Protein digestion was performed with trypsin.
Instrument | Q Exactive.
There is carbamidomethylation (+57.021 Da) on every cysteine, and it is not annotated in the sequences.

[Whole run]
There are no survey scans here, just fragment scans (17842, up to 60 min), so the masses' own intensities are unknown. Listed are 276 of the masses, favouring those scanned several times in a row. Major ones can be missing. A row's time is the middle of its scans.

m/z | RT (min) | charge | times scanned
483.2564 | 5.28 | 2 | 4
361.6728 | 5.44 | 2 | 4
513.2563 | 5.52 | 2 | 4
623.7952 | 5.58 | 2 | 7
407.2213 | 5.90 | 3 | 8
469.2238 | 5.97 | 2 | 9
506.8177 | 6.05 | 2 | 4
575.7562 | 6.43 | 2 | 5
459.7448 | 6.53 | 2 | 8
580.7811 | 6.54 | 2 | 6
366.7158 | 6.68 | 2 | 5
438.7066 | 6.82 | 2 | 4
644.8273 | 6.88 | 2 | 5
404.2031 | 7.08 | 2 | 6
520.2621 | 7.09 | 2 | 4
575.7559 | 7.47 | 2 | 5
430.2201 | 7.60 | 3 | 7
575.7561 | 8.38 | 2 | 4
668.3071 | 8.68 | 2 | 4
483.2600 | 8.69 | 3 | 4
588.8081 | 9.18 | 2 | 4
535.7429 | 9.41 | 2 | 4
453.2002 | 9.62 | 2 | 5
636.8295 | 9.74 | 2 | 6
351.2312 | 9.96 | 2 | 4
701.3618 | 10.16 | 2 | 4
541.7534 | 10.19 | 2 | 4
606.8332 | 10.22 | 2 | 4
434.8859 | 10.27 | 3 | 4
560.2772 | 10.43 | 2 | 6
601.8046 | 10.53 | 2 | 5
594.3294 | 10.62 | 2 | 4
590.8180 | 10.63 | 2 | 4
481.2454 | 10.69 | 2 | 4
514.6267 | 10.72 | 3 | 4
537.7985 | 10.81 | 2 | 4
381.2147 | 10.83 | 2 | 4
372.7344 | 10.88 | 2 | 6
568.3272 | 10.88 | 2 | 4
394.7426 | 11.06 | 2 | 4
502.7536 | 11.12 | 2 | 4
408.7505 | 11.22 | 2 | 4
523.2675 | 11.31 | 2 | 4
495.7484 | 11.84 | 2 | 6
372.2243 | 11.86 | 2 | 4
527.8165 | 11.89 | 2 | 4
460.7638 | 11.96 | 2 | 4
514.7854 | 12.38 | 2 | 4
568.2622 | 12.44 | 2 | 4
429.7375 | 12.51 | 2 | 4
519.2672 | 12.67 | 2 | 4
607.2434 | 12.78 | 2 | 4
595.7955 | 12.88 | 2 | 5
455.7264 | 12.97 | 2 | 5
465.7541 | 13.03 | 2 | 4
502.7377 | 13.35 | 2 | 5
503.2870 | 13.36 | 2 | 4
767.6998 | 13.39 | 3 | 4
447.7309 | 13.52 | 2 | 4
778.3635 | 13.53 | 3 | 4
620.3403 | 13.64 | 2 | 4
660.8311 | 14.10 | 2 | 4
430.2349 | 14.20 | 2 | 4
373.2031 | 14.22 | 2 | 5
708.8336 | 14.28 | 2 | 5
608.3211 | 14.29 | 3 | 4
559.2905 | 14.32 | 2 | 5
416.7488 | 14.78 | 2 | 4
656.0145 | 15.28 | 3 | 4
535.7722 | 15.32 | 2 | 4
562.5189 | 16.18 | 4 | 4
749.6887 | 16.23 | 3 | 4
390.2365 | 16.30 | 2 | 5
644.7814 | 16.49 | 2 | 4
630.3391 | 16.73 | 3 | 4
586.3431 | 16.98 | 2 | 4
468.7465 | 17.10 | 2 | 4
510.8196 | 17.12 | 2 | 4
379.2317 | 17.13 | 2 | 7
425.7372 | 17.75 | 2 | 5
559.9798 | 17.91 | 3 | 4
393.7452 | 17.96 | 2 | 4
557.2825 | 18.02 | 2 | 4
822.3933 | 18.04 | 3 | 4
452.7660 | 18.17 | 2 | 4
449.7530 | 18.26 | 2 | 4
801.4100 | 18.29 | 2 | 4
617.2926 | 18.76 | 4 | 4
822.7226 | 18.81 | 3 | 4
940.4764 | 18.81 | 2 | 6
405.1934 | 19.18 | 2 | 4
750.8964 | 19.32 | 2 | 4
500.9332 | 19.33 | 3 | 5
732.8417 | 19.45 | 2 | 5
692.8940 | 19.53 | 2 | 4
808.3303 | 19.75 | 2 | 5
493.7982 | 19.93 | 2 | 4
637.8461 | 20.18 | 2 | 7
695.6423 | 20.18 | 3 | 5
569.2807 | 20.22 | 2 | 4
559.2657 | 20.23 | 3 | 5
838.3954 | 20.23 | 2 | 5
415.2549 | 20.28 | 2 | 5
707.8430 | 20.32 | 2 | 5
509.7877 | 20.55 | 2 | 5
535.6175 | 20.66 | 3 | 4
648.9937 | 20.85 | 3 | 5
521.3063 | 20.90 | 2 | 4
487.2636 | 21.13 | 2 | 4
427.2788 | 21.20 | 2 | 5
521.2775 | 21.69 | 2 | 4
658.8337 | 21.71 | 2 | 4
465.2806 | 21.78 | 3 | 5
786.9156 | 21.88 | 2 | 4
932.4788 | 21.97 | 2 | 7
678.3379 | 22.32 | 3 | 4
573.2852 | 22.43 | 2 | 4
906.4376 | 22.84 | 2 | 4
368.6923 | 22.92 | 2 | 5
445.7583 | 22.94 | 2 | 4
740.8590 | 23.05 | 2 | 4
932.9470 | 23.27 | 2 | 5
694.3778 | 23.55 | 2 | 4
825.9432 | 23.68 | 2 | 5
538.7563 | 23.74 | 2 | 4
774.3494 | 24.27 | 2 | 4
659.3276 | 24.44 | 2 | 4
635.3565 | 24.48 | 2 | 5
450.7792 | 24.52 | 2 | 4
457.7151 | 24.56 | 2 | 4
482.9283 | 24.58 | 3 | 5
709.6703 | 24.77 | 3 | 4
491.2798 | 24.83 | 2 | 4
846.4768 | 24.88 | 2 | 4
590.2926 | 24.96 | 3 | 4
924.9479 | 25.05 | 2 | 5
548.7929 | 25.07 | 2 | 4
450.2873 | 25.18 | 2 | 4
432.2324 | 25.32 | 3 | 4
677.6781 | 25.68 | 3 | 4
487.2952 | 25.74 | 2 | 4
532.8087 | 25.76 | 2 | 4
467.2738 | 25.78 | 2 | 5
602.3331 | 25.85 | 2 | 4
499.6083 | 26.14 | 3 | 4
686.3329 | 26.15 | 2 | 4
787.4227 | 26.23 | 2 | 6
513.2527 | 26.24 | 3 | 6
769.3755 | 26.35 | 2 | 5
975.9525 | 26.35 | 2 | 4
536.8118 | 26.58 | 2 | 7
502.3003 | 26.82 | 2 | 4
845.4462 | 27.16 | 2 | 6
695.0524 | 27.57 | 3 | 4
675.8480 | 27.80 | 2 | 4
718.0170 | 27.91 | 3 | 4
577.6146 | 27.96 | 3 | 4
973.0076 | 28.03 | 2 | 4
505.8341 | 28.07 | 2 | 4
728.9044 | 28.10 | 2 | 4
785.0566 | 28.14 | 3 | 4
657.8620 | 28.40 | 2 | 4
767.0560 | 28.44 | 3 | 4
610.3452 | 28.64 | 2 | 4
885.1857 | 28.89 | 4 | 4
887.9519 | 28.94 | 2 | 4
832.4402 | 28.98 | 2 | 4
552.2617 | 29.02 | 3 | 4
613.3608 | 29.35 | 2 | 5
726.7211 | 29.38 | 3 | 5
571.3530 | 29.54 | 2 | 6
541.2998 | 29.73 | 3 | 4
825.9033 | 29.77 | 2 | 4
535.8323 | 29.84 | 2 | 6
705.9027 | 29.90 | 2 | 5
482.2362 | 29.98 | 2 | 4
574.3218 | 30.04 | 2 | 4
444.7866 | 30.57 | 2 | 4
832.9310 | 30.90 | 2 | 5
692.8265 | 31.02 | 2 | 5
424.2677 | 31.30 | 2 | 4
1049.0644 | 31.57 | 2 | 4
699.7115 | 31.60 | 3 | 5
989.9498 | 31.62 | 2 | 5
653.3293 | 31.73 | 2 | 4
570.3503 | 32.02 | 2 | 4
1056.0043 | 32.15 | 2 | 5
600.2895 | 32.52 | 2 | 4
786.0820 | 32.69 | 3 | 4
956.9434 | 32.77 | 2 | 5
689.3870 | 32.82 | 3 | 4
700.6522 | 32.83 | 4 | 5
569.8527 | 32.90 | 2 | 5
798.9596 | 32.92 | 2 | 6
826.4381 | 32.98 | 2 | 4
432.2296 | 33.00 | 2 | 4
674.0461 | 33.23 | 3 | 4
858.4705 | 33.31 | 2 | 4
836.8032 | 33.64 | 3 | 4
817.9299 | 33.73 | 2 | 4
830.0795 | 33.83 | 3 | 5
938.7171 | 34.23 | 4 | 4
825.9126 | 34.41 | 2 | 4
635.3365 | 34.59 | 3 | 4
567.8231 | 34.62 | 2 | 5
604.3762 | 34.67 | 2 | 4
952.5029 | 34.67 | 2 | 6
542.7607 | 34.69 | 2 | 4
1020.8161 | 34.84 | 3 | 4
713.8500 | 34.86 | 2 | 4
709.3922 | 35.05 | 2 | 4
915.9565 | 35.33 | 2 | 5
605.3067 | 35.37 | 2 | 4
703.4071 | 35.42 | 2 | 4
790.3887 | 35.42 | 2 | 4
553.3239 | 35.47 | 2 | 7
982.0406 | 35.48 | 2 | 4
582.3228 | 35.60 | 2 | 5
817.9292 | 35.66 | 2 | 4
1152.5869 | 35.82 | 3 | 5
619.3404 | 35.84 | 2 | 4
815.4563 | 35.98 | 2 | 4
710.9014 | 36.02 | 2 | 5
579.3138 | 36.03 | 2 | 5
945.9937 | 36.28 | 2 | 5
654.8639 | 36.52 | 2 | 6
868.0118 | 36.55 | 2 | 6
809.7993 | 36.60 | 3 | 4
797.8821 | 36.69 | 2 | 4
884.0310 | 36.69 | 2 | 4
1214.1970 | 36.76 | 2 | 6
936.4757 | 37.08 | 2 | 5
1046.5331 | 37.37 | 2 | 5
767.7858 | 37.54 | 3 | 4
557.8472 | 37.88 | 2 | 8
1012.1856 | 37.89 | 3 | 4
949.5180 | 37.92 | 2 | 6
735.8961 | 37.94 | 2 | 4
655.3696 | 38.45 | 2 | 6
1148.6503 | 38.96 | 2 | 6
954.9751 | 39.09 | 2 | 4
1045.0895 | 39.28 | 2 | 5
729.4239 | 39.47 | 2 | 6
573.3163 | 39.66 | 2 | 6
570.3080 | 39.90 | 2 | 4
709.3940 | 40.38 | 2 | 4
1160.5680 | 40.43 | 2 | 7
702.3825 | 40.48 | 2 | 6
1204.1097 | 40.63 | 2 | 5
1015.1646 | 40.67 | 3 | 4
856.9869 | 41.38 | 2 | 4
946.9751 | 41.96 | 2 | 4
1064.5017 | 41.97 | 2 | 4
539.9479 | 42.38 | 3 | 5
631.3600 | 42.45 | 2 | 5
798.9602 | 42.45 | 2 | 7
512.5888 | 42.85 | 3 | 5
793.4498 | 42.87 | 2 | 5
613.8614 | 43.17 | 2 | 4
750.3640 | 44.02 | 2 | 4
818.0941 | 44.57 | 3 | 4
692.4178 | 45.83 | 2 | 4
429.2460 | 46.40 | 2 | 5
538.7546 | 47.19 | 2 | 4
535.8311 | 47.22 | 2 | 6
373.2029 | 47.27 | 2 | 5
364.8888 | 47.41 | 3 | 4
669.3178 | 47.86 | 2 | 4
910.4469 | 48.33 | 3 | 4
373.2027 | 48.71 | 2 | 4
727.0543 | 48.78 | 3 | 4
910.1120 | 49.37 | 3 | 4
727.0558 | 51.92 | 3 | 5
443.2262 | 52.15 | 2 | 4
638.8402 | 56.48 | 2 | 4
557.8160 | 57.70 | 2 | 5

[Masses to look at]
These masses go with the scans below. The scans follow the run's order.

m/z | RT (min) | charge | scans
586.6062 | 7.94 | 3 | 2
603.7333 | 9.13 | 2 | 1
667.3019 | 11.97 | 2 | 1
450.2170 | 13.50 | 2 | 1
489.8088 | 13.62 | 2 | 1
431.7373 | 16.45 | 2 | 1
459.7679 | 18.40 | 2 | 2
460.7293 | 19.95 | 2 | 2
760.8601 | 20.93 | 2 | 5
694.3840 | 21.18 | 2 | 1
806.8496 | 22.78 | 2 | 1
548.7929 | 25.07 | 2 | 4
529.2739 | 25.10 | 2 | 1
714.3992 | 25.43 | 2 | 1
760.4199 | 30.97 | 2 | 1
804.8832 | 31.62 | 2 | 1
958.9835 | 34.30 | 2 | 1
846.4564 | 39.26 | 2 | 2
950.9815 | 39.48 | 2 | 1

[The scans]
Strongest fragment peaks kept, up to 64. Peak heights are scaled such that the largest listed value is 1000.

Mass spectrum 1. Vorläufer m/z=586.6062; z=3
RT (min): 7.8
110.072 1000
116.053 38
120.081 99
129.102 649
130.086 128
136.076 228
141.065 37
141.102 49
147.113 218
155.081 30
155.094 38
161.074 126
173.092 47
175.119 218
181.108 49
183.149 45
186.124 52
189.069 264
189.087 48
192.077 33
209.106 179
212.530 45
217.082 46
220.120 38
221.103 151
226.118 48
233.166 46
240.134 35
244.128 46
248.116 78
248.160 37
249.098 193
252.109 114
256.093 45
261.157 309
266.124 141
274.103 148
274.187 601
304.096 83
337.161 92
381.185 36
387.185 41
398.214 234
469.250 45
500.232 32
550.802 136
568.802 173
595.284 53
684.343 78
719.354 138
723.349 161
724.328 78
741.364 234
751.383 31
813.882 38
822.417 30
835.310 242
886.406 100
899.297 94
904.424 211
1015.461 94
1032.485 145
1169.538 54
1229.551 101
Rank 1: MGDTLAHQYGGSAAHNK 99%
Ion assignments: Imm-H = 110.072 | y1-H2O = 129.102 | y1-NH3 = 130.086 | Imm-Y = 136.076 | y1 = 147.113 | a2 = 161.074 | b2 = 189.069 | int(DT-CO) = 189.087 | int(DT) = 217.082 | y2-NH3 = 244.128 | int(HN) = 252.109 | int(GDT-H2O) = 256.093 | y2 = 261.157 | int(HQ) = 266.124 | int(GDT) = 274.103 | b3 = 304.096 | int(AHQ) = 337.161 | y3-NH3 = 381.185 | int(GDTL) = 387.185 | y3 = 398.214 | y4 = 469.250 | y7 = 684.343 | y14-NH3^2 = 719.354 | y8-H2O = 723.349 | y8-NH3 = 724.328 | y8 = 741.364 | y16^2 = 813.882 | y9-H2O = 886.406 | y9 = 904.424 | y10-NH3 = 1015.461 | y10 = 1032.485 | y11 = 1169.538

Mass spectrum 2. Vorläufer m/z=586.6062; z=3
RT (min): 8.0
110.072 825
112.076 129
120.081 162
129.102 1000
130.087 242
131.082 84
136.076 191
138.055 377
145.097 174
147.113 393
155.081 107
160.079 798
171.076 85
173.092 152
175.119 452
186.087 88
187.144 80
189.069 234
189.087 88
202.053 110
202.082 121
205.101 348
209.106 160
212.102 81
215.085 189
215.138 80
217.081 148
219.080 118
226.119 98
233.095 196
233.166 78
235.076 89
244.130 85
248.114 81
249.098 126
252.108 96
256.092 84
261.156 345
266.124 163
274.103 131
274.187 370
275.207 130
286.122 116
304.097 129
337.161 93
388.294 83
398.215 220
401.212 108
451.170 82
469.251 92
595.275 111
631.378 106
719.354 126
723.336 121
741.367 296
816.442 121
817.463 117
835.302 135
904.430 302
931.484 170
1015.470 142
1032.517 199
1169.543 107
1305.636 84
Same precursor as scan 1 and at about the same time. The peaks in common include scan 1's b3, y1, y2, y3, y4, y8, y9 and y11.
Rank 1: MGDTLAHQYGGSAAHNK 99%
Ion assignments: Imm-H = 110.072 | y1-H2O = 129.102 | y1-NH3 = 130.087 | y2^2 = 131.082 | Imm-Y = 136.076 | y1 = 147.113 | b2 = 189.069 | int(GGS) = 202.082 | y2-NH3 = 244.130 | int(GDT-H2O) = 256.092 | y2 = 261.156 | int(GDT) = 274.103 | b3 = 304.097 | int(AHQ) = 337.161 | y3 = 398.215 | y4 = 469.251 | y14-NH3^2 = 719.354 | y8 = 741.367 | y9 = 904.430 | y10-NH3 = 1015.470 | y11 = 1169.543
Another precursor seems to contribute: MTAM(+15.99)SNATDNANELKK/3 at m/z 585.61, with b2 = 233.095 | y2 = 275.207 | y3 = 388.294 | b4 = 451.170 | y5 = 631.378 | y8 = 931.484

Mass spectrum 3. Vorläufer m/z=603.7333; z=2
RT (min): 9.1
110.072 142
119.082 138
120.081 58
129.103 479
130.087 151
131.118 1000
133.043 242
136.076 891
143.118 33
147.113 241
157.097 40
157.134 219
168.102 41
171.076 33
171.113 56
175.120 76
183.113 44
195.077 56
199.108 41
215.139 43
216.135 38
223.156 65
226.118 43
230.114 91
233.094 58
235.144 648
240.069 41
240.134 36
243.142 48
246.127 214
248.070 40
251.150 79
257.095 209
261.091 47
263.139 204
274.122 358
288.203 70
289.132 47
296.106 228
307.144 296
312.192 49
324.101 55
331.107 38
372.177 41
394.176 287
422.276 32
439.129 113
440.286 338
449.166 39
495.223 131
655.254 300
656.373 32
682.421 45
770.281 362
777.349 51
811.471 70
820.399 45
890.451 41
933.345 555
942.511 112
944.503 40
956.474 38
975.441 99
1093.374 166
Rank 1: LCYDCTSCK 99%
Ion assignments: y1-H2O = 129.103 | y1-NH3 = 130.087 | Imm-C(cam) = 133.043 | Imm-Y = 136.076 | y1 = 147.113 | a2 = 246.127 | b2 = 274.122 | y2-H2O = 289.132 | y2 = 307.144 | y3 = 394.176 | int(CYD) = 439.129 | y4 = 495.223 | y5 = 655.254 | y6 = 770.281 | y7 = 933.345 | y8 = 1093.374

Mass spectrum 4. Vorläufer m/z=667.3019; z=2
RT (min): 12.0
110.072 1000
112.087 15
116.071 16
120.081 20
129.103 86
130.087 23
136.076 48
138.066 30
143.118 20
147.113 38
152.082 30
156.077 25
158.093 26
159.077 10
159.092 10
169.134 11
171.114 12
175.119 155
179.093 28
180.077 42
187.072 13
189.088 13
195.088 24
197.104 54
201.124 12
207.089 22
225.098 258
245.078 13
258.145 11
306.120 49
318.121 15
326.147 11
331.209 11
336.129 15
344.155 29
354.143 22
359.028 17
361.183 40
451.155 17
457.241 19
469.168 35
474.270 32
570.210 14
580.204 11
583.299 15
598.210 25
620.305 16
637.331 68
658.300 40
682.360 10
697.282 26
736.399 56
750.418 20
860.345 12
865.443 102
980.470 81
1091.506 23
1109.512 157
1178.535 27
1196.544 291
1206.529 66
Rank 1: no reliable match

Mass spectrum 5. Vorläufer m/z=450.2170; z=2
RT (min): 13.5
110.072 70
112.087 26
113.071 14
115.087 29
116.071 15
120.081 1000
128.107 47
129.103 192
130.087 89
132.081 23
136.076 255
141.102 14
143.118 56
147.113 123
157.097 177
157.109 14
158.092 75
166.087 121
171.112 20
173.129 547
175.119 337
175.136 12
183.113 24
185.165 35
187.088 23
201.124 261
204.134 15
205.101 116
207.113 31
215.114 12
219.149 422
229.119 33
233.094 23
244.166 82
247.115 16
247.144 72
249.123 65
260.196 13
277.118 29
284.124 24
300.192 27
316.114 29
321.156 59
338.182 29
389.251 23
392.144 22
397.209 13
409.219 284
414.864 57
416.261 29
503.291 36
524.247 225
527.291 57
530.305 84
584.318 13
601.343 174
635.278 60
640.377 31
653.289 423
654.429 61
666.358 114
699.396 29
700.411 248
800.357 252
Rank 1: VFEDAYR 99%
Ion assignments: Imm-R-NH3 = 112.087 | Imm-F = 120.081 | Imm-Y = 136.076 | y1-H2O = 157.109 | y1-NH3 = 158.092 | y1 = 175.119 | a2 = 219.149 | b2 = 247.144 | int(FE-CO) = 249.123 | int(FE) = 277.118 | int(EDA) = 316.114 | y2-NH3 = 321.156 | y2 = 338.182 | int(FED) = 392.144 | y3 = 409.219 | y4 = 524.247 | y5-H2O = 635.278 | y5 = 653.289 | y6 = 800.357

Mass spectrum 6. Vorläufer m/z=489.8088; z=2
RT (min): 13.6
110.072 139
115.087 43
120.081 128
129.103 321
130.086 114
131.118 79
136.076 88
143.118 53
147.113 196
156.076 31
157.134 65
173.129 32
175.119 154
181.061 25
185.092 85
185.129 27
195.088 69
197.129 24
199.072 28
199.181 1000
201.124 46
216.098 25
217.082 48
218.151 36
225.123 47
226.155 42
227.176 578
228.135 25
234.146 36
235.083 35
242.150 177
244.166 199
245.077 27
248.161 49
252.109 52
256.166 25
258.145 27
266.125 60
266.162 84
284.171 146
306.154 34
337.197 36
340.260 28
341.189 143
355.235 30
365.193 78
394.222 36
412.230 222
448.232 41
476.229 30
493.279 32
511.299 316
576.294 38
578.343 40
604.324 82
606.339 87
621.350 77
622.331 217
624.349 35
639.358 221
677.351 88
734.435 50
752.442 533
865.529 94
Rank 1: LLLQVAGHK 99%
Ion assignments: Imm-H = 110.072 | y1-H2O = 129.103 | y1-NH3 = 130.086 | y1 = 147.113 | int(GH) = 195.088 | a2 = 199.181 | b2 = 227.176 | int(QV) = 228.135 | int(LQ) = 242.150 | int(AGH) = 266.125 | y2-H2O = 266.162 | y2 = 284.171 | b3 = 340.260 | int(LLQ) = 355.235 | int(VAGH) = 365.193 | y4-H2O = 394.222 | y4 = 412.230 | y5 = 511.299 | y6-NH3 = 622.331 | y6 = 639.358 | y7 = 752.442 | y8 = 865.529

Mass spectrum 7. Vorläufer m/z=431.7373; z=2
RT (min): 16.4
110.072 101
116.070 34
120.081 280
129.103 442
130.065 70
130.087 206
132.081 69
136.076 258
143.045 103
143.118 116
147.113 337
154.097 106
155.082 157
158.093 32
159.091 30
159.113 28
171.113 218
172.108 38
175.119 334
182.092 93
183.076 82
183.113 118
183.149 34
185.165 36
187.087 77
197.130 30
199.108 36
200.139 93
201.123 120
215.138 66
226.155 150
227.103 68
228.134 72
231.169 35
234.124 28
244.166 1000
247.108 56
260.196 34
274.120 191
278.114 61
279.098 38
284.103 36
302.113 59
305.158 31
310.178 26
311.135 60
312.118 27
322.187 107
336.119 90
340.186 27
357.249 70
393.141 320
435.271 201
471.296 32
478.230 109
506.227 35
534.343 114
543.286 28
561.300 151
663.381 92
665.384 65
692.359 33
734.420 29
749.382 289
Rank 1: IGGYDIPK 99%
Ion assignments: y1-H2O = 129.103 | y1-NH3 = 130.087 | Imm-Y = 136.076 | a2 = 143.118 | y1 = 147.113 | b2 = 171.113 | a3 = 200.139 | y2-H2O = 226.155 | b3 = 228.134 | y2 = 244.166 | int(GGY) = 278.114 | int(GYD) = 336.119 | y3 = 357.249 | int(GGYD) = 393.141 | a5 = 478.230 | b5 = 506.227 | y6 = 692.359 | y7 = 749.382

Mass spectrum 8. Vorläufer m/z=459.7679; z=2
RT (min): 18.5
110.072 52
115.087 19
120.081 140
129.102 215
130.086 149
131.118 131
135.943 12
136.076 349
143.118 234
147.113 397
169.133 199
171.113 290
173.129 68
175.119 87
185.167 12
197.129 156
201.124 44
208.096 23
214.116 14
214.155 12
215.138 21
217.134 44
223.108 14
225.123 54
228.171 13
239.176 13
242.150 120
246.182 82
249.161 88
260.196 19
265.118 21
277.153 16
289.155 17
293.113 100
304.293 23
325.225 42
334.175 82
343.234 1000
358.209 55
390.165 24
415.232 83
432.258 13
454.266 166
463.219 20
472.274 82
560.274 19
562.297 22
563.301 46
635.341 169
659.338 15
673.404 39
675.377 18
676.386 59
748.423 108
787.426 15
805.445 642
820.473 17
Rank 1: IGLYEPVK 99%
Ion assignments: y1-H2O = 129.102 | y1-NH3 = 130.086 | Imm-Y = 136.076 | a2 = 143.118 | y1 = 147.113 | int(PV-CO) = 169.133 | b2 = 171.113 | int(PV) = 197.129 | y2-H2O = 228.171 | y2 = 246.182 | int(LY-CO) = 249.161 | int(YE-CO) = 265.118 | int(LY) = 277.153 | int(YE) = 293.113 | y3-H2O = 325.225 | int(GLY) = 334.175 | y3 = 343.234 | int(YEP) = 390.165 | y4-H2O = 454.266 | int(GLYE) = 463.219 | y4 = 472.274 | y5 = 635.341 | y6 = 748.423 | y7 = 805.445
Another precursor seems to contribute: IQIFGPNK/2 at m/z 458.77, with b2 = 242.150 | y3 = 358.209 | y4 = 415.232 | y5 = 562.297 | y6 = 675.377

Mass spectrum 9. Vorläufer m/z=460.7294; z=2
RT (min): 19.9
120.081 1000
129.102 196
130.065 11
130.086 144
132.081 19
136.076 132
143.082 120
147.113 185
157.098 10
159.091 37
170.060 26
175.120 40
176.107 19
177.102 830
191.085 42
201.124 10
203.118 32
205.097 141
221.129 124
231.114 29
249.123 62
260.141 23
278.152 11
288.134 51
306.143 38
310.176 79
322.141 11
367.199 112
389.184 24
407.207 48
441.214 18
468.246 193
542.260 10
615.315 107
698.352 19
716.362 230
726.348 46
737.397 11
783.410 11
Rank 1: GFTFTGYK 99%
Ion assignments: Imm-F = 120.081 | y1-H2O = 129.102 | y1-NH3 = 130.086 | Imm-Y = 136.076 | y1 = 147.113 | a2 = 177.102 | b2 = 205.097 | int(FT-CO) = 221.129 | int(FT-H2O) = 231.114 | int(FT) = 249.123 | a3 = 278.152 | b3-H2O = 288.134 | b3 = 306.143 | y2 = 310.176 | int(TGY) = 322.141 | y3 = 367.199 | y4 = 468.246 | y5 = 615.315 | y6-H2O = 698.352 | y6 = 716.362

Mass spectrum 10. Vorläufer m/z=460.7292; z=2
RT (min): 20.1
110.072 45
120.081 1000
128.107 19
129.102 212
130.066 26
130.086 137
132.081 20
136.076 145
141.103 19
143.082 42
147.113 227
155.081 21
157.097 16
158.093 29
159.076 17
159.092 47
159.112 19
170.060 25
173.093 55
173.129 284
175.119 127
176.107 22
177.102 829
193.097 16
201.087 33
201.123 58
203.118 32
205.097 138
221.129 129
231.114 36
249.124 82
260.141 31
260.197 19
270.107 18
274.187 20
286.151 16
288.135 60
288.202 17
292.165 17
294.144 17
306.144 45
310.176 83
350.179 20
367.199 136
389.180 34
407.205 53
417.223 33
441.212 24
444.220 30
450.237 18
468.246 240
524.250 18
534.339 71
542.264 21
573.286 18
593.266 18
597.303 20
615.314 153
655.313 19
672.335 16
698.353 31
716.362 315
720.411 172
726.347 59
The same precursor as scan 9 and at about the same time. The peaks in common include that scan's b2, b3, y1, y2, y3, y4, y5 and y6.
Rank 1: GFTFTGYK 99%
Ion assignments: Imm-F = 120.081 | y1-H2O = 129.102 | y1-NH3 = 130.086 | Imm-Y = 136.076 | y1 = 147.113 | int(TG) = 159.076 | a2 = 177.102 | b2 = 205.097 | int(FT-CO) = 221.129 | int(FT-H2O) = 231.114 | int(FT) = 249.124 | b3-H2O = 288.135 | y2-H2O = 292.165 | b3 = 306.144 | y2 = 310.176 | y3 = 367.199 | y4-H2O = 450.237 | y4 = 468.246 | y5-H2O = 597.303 | y5 = 615.314 | y6-H2O = 698.353 | y6 = 716.362

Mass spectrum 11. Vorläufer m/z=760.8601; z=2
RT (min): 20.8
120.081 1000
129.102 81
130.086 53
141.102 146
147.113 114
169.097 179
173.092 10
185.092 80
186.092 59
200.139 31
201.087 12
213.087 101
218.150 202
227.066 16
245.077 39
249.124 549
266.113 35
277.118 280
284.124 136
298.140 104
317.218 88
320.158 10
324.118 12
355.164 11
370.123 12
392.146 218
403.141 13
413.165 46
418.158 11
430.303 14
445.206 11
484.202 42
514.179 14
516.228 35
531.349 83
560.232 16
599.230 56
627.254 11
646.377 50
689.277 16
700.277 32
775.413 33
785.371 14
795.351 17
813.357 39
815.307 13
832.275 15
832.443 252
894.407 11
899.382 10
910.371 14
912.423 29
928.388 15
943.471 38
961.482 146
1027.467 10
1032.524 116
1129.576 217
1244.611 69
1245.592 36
Rank 1: FEDPAEGEDTLVAK 99%
Ion assignments: Imm-F = 120.081 | y1-H2O = 129.102 | y1-NH3 = 130.086 | int(PA-CO) = 141.102 | y1 = 147.113 | int(PA) = 169.097 | int(AE-CO) = 173.092 | int(DP-CO) = 185.092 | y2-H2O = 200.139 | int(AE) = 201.087 | int(DP) = 213.087 | y2 = 218.150 | int(ED-H2O) = 227.066 | int(ED) = 245.077 | a2 = 249.124 | b2 = 277.118 | int(DPA) = 284.124 | int(PAE) = 298.140 | y3 = 317.218 | int(PAEG) = 355.164 | b3 = 392.146 | int(EDPA) = 413.165 | y4 = 430.303 | int(PAEGE) = 484.202 | y5 = 531.349 | b5 = 560.232 | int(PAEGED) = 599.230 | y6 = 646.377 | b6 = 689.277 | y7 = 775.413 | y8 = 832.443 | y9-H2O = 943.471 | y9 = 961.482 | y10 = 1032.524 | y11 = 1129.576 | y12 = 1244.611

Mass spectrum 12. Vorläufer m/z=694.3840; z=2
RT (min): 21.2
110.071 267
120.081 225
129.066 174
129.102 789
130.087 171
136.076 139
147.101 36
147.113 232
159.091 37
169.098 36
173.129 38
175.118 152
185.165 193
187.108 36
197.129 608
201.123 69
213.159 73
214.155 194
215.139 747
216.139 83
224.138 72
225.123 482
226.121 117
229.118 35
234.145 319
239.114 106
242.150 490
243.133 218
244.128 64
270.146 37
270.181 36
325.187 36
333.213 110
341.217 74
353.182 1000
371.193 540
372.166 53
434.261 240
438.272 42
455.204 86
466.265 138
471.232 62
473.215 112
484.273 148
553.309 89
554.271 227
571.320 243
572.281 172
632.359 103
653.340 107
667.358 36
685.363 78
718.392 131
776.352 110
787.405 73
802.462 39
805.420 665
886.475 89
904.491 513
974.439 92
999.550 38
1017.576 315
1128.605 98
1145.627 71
Rank 1: E(+14.02)VQLVSFHTVSK 90%
Ion assignments: Imm-H = 110.071 | Imm-F = 120.081 | y1-H2O = 129.102 | y1-NH3 = 130.087 | y1 = 147.113 | int(VS-H2O) = 169.098 | int(TV-CO) = 173.129 | int(LV-CO) = 185.165 | int(VS) = 187.108 | int(TV) = 201.123 | int(LV) = 213.159 | int(QL-CO) = 214.155 | a2 = 215.139 | b2-H2O = 225.123 | y2 = 234.145 | int(HT) = 239.114 | int(QL) = 242.150 | b2 = 243.133 | y3 = 333.213 | int(VQL) = 341.217 | b3-H2O = 353.182 | b3 = 371.193 | int(SFH) = 372.166 | y4 = 434.261 | b4-H2O = 466.265 | int(VSFH) = 471.232 | int(SFHT) = 473.215 | b4 = 484.273 | y5-H2O = 553.309 | y5 = 571.320 | y6 = 718.392 | y7-H2O = 787.405 | y7 = 805.420 | y8-H2O = 886.475 | y8 = 904.491 | y9 = 1017.576 | y10-NH3 = 1128.605 | y10 = 1145.627

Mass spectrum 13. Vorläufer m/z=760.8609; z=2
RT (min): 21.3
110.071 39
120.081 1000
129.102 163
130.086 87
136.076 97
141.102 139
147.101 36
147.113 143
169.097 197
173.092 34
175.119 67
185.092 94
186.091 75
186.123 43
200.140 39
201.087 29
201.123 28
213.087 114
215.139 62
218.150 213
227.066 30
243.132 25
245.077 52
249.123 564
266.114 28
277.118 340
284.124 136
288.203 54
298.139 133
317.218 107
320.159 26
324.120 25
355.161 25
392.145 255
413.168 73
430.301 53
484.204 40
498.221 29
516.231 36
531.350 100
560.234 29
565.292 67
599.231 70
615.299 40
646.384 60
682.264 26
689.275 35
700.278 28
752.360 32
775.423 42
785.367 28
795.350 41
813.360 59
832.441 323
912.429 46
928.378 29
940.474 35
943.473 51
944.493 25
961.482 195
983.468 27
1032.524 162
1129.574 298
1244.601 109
Same precursor as scan 11. Recurring here: scan 11's y5, y6, y7, y8, y9, y10, y11 and y12.
Rank 1: FEDPAEGEDTLVAK 99%
Ion assignments: Imm-F = 120.081 | y1-H2O = 129.102 | y1-NH3 = 130.086 | int(PA-CO) = 141.102 | y1 = 147.113 | int(PA) = 169.097 | int(AE-CO) = 173.092 | int(DP-CO) = 185.092 | y2-H2O = 200.140 | int(AE) = 201.087 | y2-NH3 = 201.123 | int(DP) = 213.087 | int(TL) = 215.139 | y2 = 218.150 | int(ED-H2O) = 227.066 | int(ED) = 245.077 | a2 = 249.123 | b2 = 277.118 | int(DPA) = 284.124 | int(PAE) = 298.139 | y3 = 317.218 | int(PAEG) = 355.161 | b3 = 392.145 | int(EDPA) = 413.168 | y4 = 430.301 | int(PAEGE) = 484.204 | y5 = 531.350 | b5 = 560.234 | y11^2 = 565.292 | int(PAEGED) = 599.231 | y6 = 646.384 | b6 = 689.275 | y7 = 775.423 | y8 = 832.441 | y9-H2O = 943.473 | y9 = 961.482 | y10 = 1032.524 | y11 = 1129.574 | y12 = 1244.601

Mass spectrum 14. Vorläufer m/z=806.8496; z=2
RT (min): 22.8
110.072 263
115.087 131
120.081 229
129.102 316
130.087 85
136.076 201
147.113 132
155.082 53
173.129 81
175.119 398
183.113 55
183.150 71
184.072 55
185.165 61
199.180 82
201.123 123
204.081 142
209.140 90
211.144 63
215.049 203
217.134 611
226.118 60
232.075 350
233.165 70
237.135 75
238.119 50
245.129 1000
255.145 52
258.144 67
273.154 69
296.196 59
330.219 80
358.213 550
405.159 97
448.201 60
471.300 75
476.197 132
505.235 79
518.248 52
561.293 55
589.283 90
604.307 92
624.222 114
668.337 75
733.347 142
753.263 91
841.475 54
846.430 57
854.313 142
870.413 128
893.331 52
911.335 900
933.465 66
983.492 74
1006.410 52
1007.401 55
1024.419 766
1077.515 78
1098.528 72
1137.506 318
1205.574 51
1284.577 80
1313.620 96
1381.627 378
Rank 1: ACPFILGTECCER 99%
Ion assignments: Imm-F = 120.081 | y1 = 175.119 | a2 = 204.081 | int(PF-CO) = 217.134 | b2 = 232.075 | int(PF) = 245.129 | int(PFI) = 358.213 | int(CPF) = 405.159 | a4 = 448.201 | int(PFIL) = 471.300 | b4 = 476.197 | b5 = 589.283 | y4 = 624.222 | y5 = 753.263 | y6 = 854.313 | y7-H2O = 893.331 | y7 = 911.335 | y8-H2O = 1006.410 | y8-NH3 = 1007.401 | y8 = 1024.419 | y9 = 1137.506 | y10 = 1284.577 | y11 = 1381.627

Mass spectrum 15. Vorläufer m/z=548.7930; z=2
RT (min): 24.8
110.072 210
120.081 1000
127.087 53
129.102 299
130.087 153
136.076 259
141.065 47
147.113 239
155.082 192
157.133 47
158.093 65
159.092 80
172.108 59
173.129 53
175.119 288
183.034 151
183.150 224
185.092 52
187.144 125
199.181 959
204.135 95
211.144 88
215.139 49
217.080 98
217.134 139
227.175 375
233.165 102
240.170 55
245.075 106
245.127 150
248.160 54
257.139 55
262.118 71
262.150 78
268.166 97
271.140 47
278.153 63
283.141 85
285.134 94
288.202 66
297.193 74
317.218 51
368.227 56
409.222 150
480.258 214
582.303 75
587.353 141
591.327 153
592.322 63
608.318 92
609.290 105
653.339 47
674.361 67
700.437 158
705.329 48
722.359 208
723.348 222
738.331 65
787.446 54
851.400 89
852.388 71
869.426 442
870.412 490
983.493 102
Rank 1: ILFNEAFSR 99%
Ion assignments: Imm-F = 120.081 | y1-NH3 = 158.093 | y1 = 175.119 | a2 = 199.181 | b2 = 227.175 | y2-NH3 = 245.127 | int(FN) = 262.118 | y2 = 262.150 | y3 = 409.222 | y4 = 480.258 | y5 = 609.290 | y6-H2O = 705.329 | y6 = 723.348 | y7-H2O = 852.388 | y7 = 870.412 | y8 = 983.493

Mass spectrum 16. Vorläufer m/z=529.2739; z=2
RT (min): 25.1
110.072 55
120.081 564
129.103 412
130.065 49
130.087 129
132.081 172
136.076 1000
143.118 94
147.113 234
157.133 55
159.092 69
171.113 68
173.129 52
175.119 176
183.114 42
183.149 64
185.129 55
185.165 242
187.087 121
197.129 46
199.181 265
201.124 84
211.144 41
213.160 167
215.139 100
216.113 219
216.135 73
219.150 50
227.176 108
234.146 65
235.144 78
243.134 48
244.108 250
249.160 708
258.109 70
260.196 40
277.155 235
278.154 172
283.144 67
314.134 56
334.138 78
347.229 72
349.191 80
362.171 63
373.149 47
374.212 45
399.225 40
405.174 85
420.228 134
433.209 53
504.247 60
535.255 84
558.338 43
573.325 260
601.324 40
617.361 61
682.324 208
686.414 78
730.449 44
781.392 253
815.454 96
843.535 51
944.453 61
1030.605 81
Rank 1: LYVFDAAMK 99%
Ion assignments: Imm-F = 120.081 | y1-H2O = 129.103 | y1-NH3 = 130.087 | Imm-Y = 136.076 | y1 = 147.113 | a2 = 249.160 | int(DAA) = 258.109 | b2 = 277.155 | y2 = 278.154 | int(FDA) = 334.138 | y3 = 349.191 | int(VFD) = 362.171 | int(FDAA) = 405.174 | y4 = 420.228 | int(VFDA) = 433.209 | y5 = 535.255 | y6 = 682.324 | y7 = 781.392 | y8 = 944.453

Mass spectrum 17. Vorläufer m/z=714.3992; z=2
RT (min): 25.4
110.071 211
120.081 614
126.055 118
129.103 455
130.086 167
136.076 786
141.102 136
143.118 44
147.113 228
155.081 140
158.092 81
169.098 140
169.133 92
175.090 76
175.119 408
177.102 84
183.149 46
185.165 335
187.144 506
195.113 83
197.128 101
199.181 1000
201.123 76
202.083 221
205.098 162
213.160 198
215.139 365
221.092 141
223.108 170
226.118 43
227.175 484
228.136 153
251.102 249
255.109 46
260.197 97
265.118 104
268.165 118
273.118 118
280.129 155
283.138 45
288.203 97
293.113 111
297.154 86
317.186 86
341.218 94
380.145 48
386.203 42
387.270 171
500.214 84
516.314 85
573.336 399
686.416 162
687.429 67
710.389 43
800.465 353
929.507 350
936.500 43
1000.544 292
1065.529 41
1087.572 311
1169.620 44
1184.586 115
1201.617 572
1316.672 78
Rank 1: ILNTGENLGEVLR 99%
Ion assignments: y1-NH3 = 158.092 | y1 = 175.119 | a2 = 199.181 | b2 = 227.175 | int(NTG-H2O) = 255.109 | int(NTG) = 273.118 | y2 = 288.203 | b3 = 341.218 | int(LNTG) = 386.203 | y3 = 387.270 | y4 = 516.314 | y5 = 573.336 | y6 = 686.416 | y7 = 800.465 | y8 = 929.507 | y10 = 1087.572 | y11-NH3 = 1184.586 | y11 = 1201.617

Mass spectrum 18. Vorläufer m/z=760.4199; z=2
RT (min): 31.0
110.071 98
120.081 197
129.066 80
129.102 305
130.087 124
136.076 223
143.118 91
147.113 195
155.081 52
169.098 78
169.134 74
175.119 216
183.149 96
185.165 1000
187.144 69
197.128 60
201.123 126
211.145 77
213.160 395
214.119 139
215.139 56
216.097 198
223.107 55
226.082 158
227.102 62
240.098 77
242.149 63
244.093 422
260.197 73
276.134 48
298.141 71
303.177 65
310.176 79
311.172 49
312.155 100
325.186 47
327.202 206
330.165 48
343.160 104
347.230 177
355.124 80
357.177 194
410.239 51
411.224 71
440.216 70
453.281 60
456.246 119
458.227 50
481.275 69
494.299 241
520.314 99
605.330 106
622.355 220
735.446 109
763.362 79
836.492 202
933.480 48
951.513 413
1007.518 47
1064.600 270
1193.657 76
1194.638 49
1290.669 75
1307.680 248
Rank 1: IVNELDTIQFSLK 99%
Ion assignments: Imm-F = 120.081 | y1-H2O = 129.102 | y1-NH3 = 130.087 | y1 = 147.113 | a2 = 185.165 | int(TI-CO) = 187.144 | int(TI-H2O) = 197.128 | int(SL) = 201.123 | b2 = 213.160 | int(VN) = 214.119 | int(TI) = 215.139 | int(NE-CO) = 216.097 | int(NE-H2O) = 226.082 | int(IQ) = 242.149 | int(NE) = 244.093 | y2 = 260.197 | int(QF) = 276.134 | b3-NH3 = 310.176 | int(LDT-H2O) = 312.155 | b3 = 327.202 | int(LDT) = 330.165 | int(VNE) = 343.160 | y3 = 347.230 | int(NEL) = 357.177 | y7-NH3^2 = 410.239 | b4 = 456.246 | int(DTIQ) = 458.227 | y4 = 494.299 | y5-NH3 = 605.330 | y5 = 622.355 | y6 = 735.446 | y7 = 836.492 | y8 = 951.513 | y9 = 1064.600 | y10 = 1193.657 | y11-NH3 = 1290.669 | y11 = 1307.680

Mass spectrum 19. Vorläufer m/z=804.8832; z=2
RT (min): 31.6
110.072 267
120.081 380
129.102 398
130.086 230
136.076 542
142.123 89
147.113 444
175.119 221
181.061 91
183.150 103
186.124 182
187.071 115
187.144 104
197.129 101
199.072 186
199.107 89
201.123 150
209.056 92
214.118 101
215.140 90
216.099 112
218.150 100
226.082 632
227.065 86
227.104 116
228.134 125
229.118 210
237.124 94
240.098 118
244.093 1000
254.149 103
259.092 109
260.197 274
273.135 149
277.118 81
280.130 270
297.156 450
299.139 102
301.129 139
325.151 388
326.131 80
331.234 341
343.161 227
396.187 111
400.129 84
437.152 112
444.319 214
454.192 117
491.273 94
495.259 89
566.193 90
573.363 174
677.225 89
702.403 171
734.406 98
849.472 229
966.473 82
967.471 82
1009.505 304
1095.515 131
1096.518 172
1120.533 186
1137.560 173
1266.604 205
Rank 1: ENVEQCFEELALK 99%
Ion assignments: Imm-F = 120.081 | y1-H2O = 129.102 | y1-NH3 = 130.086 | y1 = 147.113 | int(NV-CO) = 186.124 | int(VE-CO) = 201.123 | int(NV) = 214.118 | a2 = 216.099 | b2-H2O = 226.082 | b2-NH3 = 227.065 | int(VE) = 229.118 | b2 = 244.093 | int(EE) = 259.092 | y2 = 260.197 | int(FE) = 277.118 | b3-H2O = 325.151 | b3-NH3 = 326.131 | y3 = 331.234 | b3 = 343.161 | int(CFE) = 437.152 | y4 = 444.319 | b4-H2O = 454.192 | int(CFEE) = 566.193 | y5 = 573.363 | y6 = 702.403 | y7 = 849.472 | y8 = 1009.505 | y9-NH3 = 1120.533 | y9 = 1137.560 | y10 = 1266.604

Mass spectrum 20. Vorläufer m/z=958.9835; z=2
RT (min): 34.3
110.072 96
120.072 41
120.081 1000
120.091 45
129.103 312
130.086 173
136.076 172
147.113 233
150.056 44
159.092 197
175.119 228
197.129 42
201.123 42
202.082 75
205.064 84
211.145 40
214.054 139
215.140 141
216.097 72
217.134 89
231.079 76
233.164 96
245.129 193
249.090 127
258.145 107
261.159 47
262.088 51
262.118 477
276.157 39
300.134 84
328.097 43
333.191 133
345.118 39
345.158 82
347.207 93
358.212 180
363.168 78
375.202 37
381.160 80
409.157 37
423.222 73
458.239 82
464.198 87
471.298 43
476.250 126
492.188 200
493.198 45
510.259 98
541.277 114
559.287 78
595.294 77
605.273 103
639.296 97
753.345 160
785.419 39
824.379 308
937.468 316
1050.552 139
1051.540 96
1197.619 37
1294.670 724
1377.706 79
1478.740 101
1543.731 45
Rank 1: GGFITM(+15.99)PFIIANESFEK 90%
Ion assignments: Imm-F = 120.081 | y1-H2O = 129.103 | y1-NH3 = 130.086 | y1 = 147.113 | int(IT-H2O) = 197.129 | int(IT) = 215.140 | int(PF-CO) = 217.134 | int(TM(+15.99)-H2O) = 231.079 | int(FI-CO) = 233.164 | int(PF) = 245.129 | int(TM(+15.99)) = 249.090 | y2-H2O = 258.145 | int(FI) = 261.159 | b3 = 262.118 | y2 = 276.157 | a4 = 347.207 | int(PFI) = 358.212 | b4 = 375.202 | y3 = 423.222 | b5-H2O = 458.239 | int(PFII) = 471.298 | b5 = 476.250 | int(ESFE) = 493.198 | y4 = 510.259 | b6-CH4SO = 559.287 | b6-H2O = 605.273 | y5 = 639.296 | y6 = 753.345 | y7 = 824.379 | y8 = 937.468 | y9 = 1050.552 | y10 = 1197.619 | y11 = 1294.670 | y12-CH4SO = 1377.706

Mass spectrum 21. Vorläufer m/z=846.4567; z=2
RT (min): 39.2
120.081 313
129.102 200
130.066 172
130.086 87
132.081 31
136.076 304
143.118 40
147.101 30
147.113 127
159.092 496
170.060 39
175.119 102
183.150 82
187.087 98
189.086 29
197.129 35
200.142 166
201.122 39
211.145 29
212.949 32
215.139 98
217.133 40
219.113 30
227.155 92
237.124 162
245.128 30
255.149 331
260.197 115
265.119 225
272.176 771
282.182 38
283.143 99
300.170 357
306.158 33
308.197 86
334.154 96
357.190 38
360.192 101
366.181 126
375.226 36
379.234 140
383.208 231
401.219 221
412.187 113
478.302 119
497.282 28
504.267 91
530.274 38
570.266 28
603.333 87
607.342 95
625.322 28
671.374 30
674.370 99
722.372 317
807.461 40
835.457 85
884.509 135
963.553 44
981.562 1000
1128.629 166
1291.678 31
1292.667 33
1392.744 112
Rank 1: WLTYFPPLAVEDLK 99%
Ion assignments: Imm-F = 120.081 | y1-H2O = 129.102 | y1-NH3 = 130.086 | Imm-Y = 136.076 | y1 = 147.113 | Imm-W = 159.092 | int(PL-CO) = 183.150 | int(LT-H2O) = 197.129 | int(PL) = 211.145 | int(LT) = 215.139 | int(FP-CO) = 217.133 | int(TY-CO) = 237.124 | int(FP) = 245.128 | y2 = 260.197 | int(TY) = 265.119 | a2 = 272.176 | int(PLA) = 282.182 | b2 = 300.170 | int(PPL) = 308.197 | y3 = 375.226 | int(PPLA) = 379.234 | b3-H2O = 383.208 | b3 = 401.219 | int(TYF) = 412.187 | int(PPLAV) = 478.302 | y4 = 504.267 | y5 = 603.333 | int(PPLAVE) = 607.342 | int(PLAVED) = 625.322 | y6 = 674.370 | y8 = 884.509 | y9-H2O = 963.553 | y9 = 981.562 | y10 = 1128.629 | y11 = 1291.678 | y12 = 1392.744

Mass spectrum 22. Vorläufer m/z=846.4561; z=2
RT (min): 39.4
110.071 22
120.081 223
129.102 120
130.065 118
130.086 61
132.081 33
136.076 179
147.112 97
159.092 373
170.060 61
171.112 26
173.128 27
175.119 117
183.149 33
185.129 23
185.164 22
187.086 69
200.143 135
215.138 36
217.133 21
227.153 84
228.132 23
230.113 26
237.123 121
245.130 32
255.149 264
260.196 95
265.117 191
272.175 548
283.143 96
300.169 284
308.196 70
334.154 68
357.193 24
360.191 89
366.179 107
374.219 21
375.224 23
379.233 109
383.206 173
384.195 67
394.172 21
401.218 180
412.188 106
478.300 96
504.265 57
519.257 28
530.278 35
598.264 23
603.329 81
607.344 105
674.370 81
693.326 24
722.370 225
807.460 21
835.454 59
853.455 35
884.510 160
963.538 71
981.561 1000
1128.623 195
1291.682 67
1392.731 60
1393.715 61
Same precursor as scan 21 and at about the same time. Recurring here: scan 21's y4, y5, y6, y8, y9, y10, y11 and y12.
Rank 1: WLTYFPPLAVEDLK 99%
Ion assignments: Imm-F = 120.081 | y1-H2O = 129.102 | y1-NH3 = 130.086 | Imm-Y = 136.076 | y1 = 147.112 | Imm-W = 159.092 | int(AV) = 171.112 | int(LA) = 185.129 | int(LT) = 215.138 | int(FP-CO) = 217.133 | int(TY-CO) = 237.123 | int(FP) = 245.130 | y2 = 260.196 | int(TY) = 265.117 | a2 = 272.175 | b2 = 300.169 | int(PPL) = 308.196 | y3 = 375.224 | int(PPLA) = 379.233 | b3-H2O = 383.206 | int(TYF-H2O) = 394.172 | b3 = 401.218 | int(TYF) = 412.188 | int(PPLAV) = 478.300 | y4 = 504.265 | y5 = 603.329 | int(PPLAVE) = 607.344 | y6 = 674.370 | b5-H2O = 693.326 | y8 = 884.510 | y9-H2O = 963.538 | y9 = 981.561 | y10 = 1128.623 | y11 = 1291.682 | y12 = 1392.731

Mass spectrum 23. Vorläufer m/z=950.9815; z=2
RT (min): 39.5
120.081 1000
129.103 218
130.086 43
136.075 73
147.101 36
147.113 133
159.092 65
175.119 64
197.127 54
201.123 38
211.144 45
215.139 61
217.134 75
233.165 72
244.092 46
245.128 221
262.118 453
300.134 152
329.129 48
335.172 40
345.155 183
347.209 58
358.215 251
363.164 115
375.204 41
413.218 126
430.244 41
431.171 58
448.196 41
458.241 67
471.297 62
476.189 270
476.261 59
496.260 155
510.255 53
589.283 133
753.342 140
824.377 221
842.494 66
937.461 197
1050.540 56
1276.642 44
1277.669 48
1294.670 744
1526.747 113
Relative to scan 20, this peptide measures about 16.00 Da lighter. Recurring here: scan 20's b4, y1, y4, y6, y7, y8, y9 and y11.
Rank 1: GGFITMPFIIANESFEK 99%
Ion assignments: Imm-F = 120.081 | y1-H2O = 129.103 | y1-NH3 = 130.086 | y1 = 147.113 | int(IT-H2O) = 197.127 | int(IT) = 215.139 | int(PF-CO) = 217.134 | int(NE) = 244.092 | int(PF) = 245.128 | b3 = 262.118 | a4 = 347.209 | b4 = 375.204 | b5-H2O = 458.241 | int(PFII) = 471.297 | y4 = 510.255 | b6-H2O = 589.283 | y6 = 753.342 | y7 = 824.377 | y8 = 937.461 | y9 = 1050.540 | y11-H2O = 1276.642 | y11 = 1294.670 | y13 = 1526.747

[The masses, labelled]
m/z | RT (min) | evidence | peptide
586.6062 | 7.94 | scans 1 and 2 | MGDTLAHQYGGSAAHNK
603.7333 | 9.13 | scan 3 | LCYDCTSCK
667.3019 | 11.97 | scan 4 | no label
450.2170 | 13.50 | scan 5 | VFEDAYR
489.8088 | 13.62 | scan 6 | LLLQVAGHK
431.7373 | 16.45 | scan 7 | IGGYDIPK
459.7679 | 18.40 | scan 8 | IGLYEPVK
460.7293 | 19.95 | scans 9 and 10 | GFTFTGYK
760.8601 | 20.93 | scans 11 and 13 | FEDPAEGEDTLVAK
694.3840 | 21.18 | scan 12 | E(+14.02)VQLVSFHTVSK
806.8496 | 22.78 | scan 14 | ACPFILGTECCER
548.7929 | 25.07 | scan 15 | ILFNEAFSR
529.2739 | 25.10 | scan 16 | LYVFDAAMK
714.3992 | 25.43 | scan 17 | ILNTGENLGEVLR
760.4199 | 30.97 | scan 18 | IVNELDTIQFSLK
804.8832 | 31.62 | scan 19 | ENVEQCFEELALK
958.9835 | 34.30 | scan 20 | GGFITM(+15.99)PFIIANESFEK
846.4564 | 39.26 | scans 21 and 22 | WLTYFPPLAVEDLK
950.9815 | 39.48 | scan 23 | GGFITMPFIIANESFEK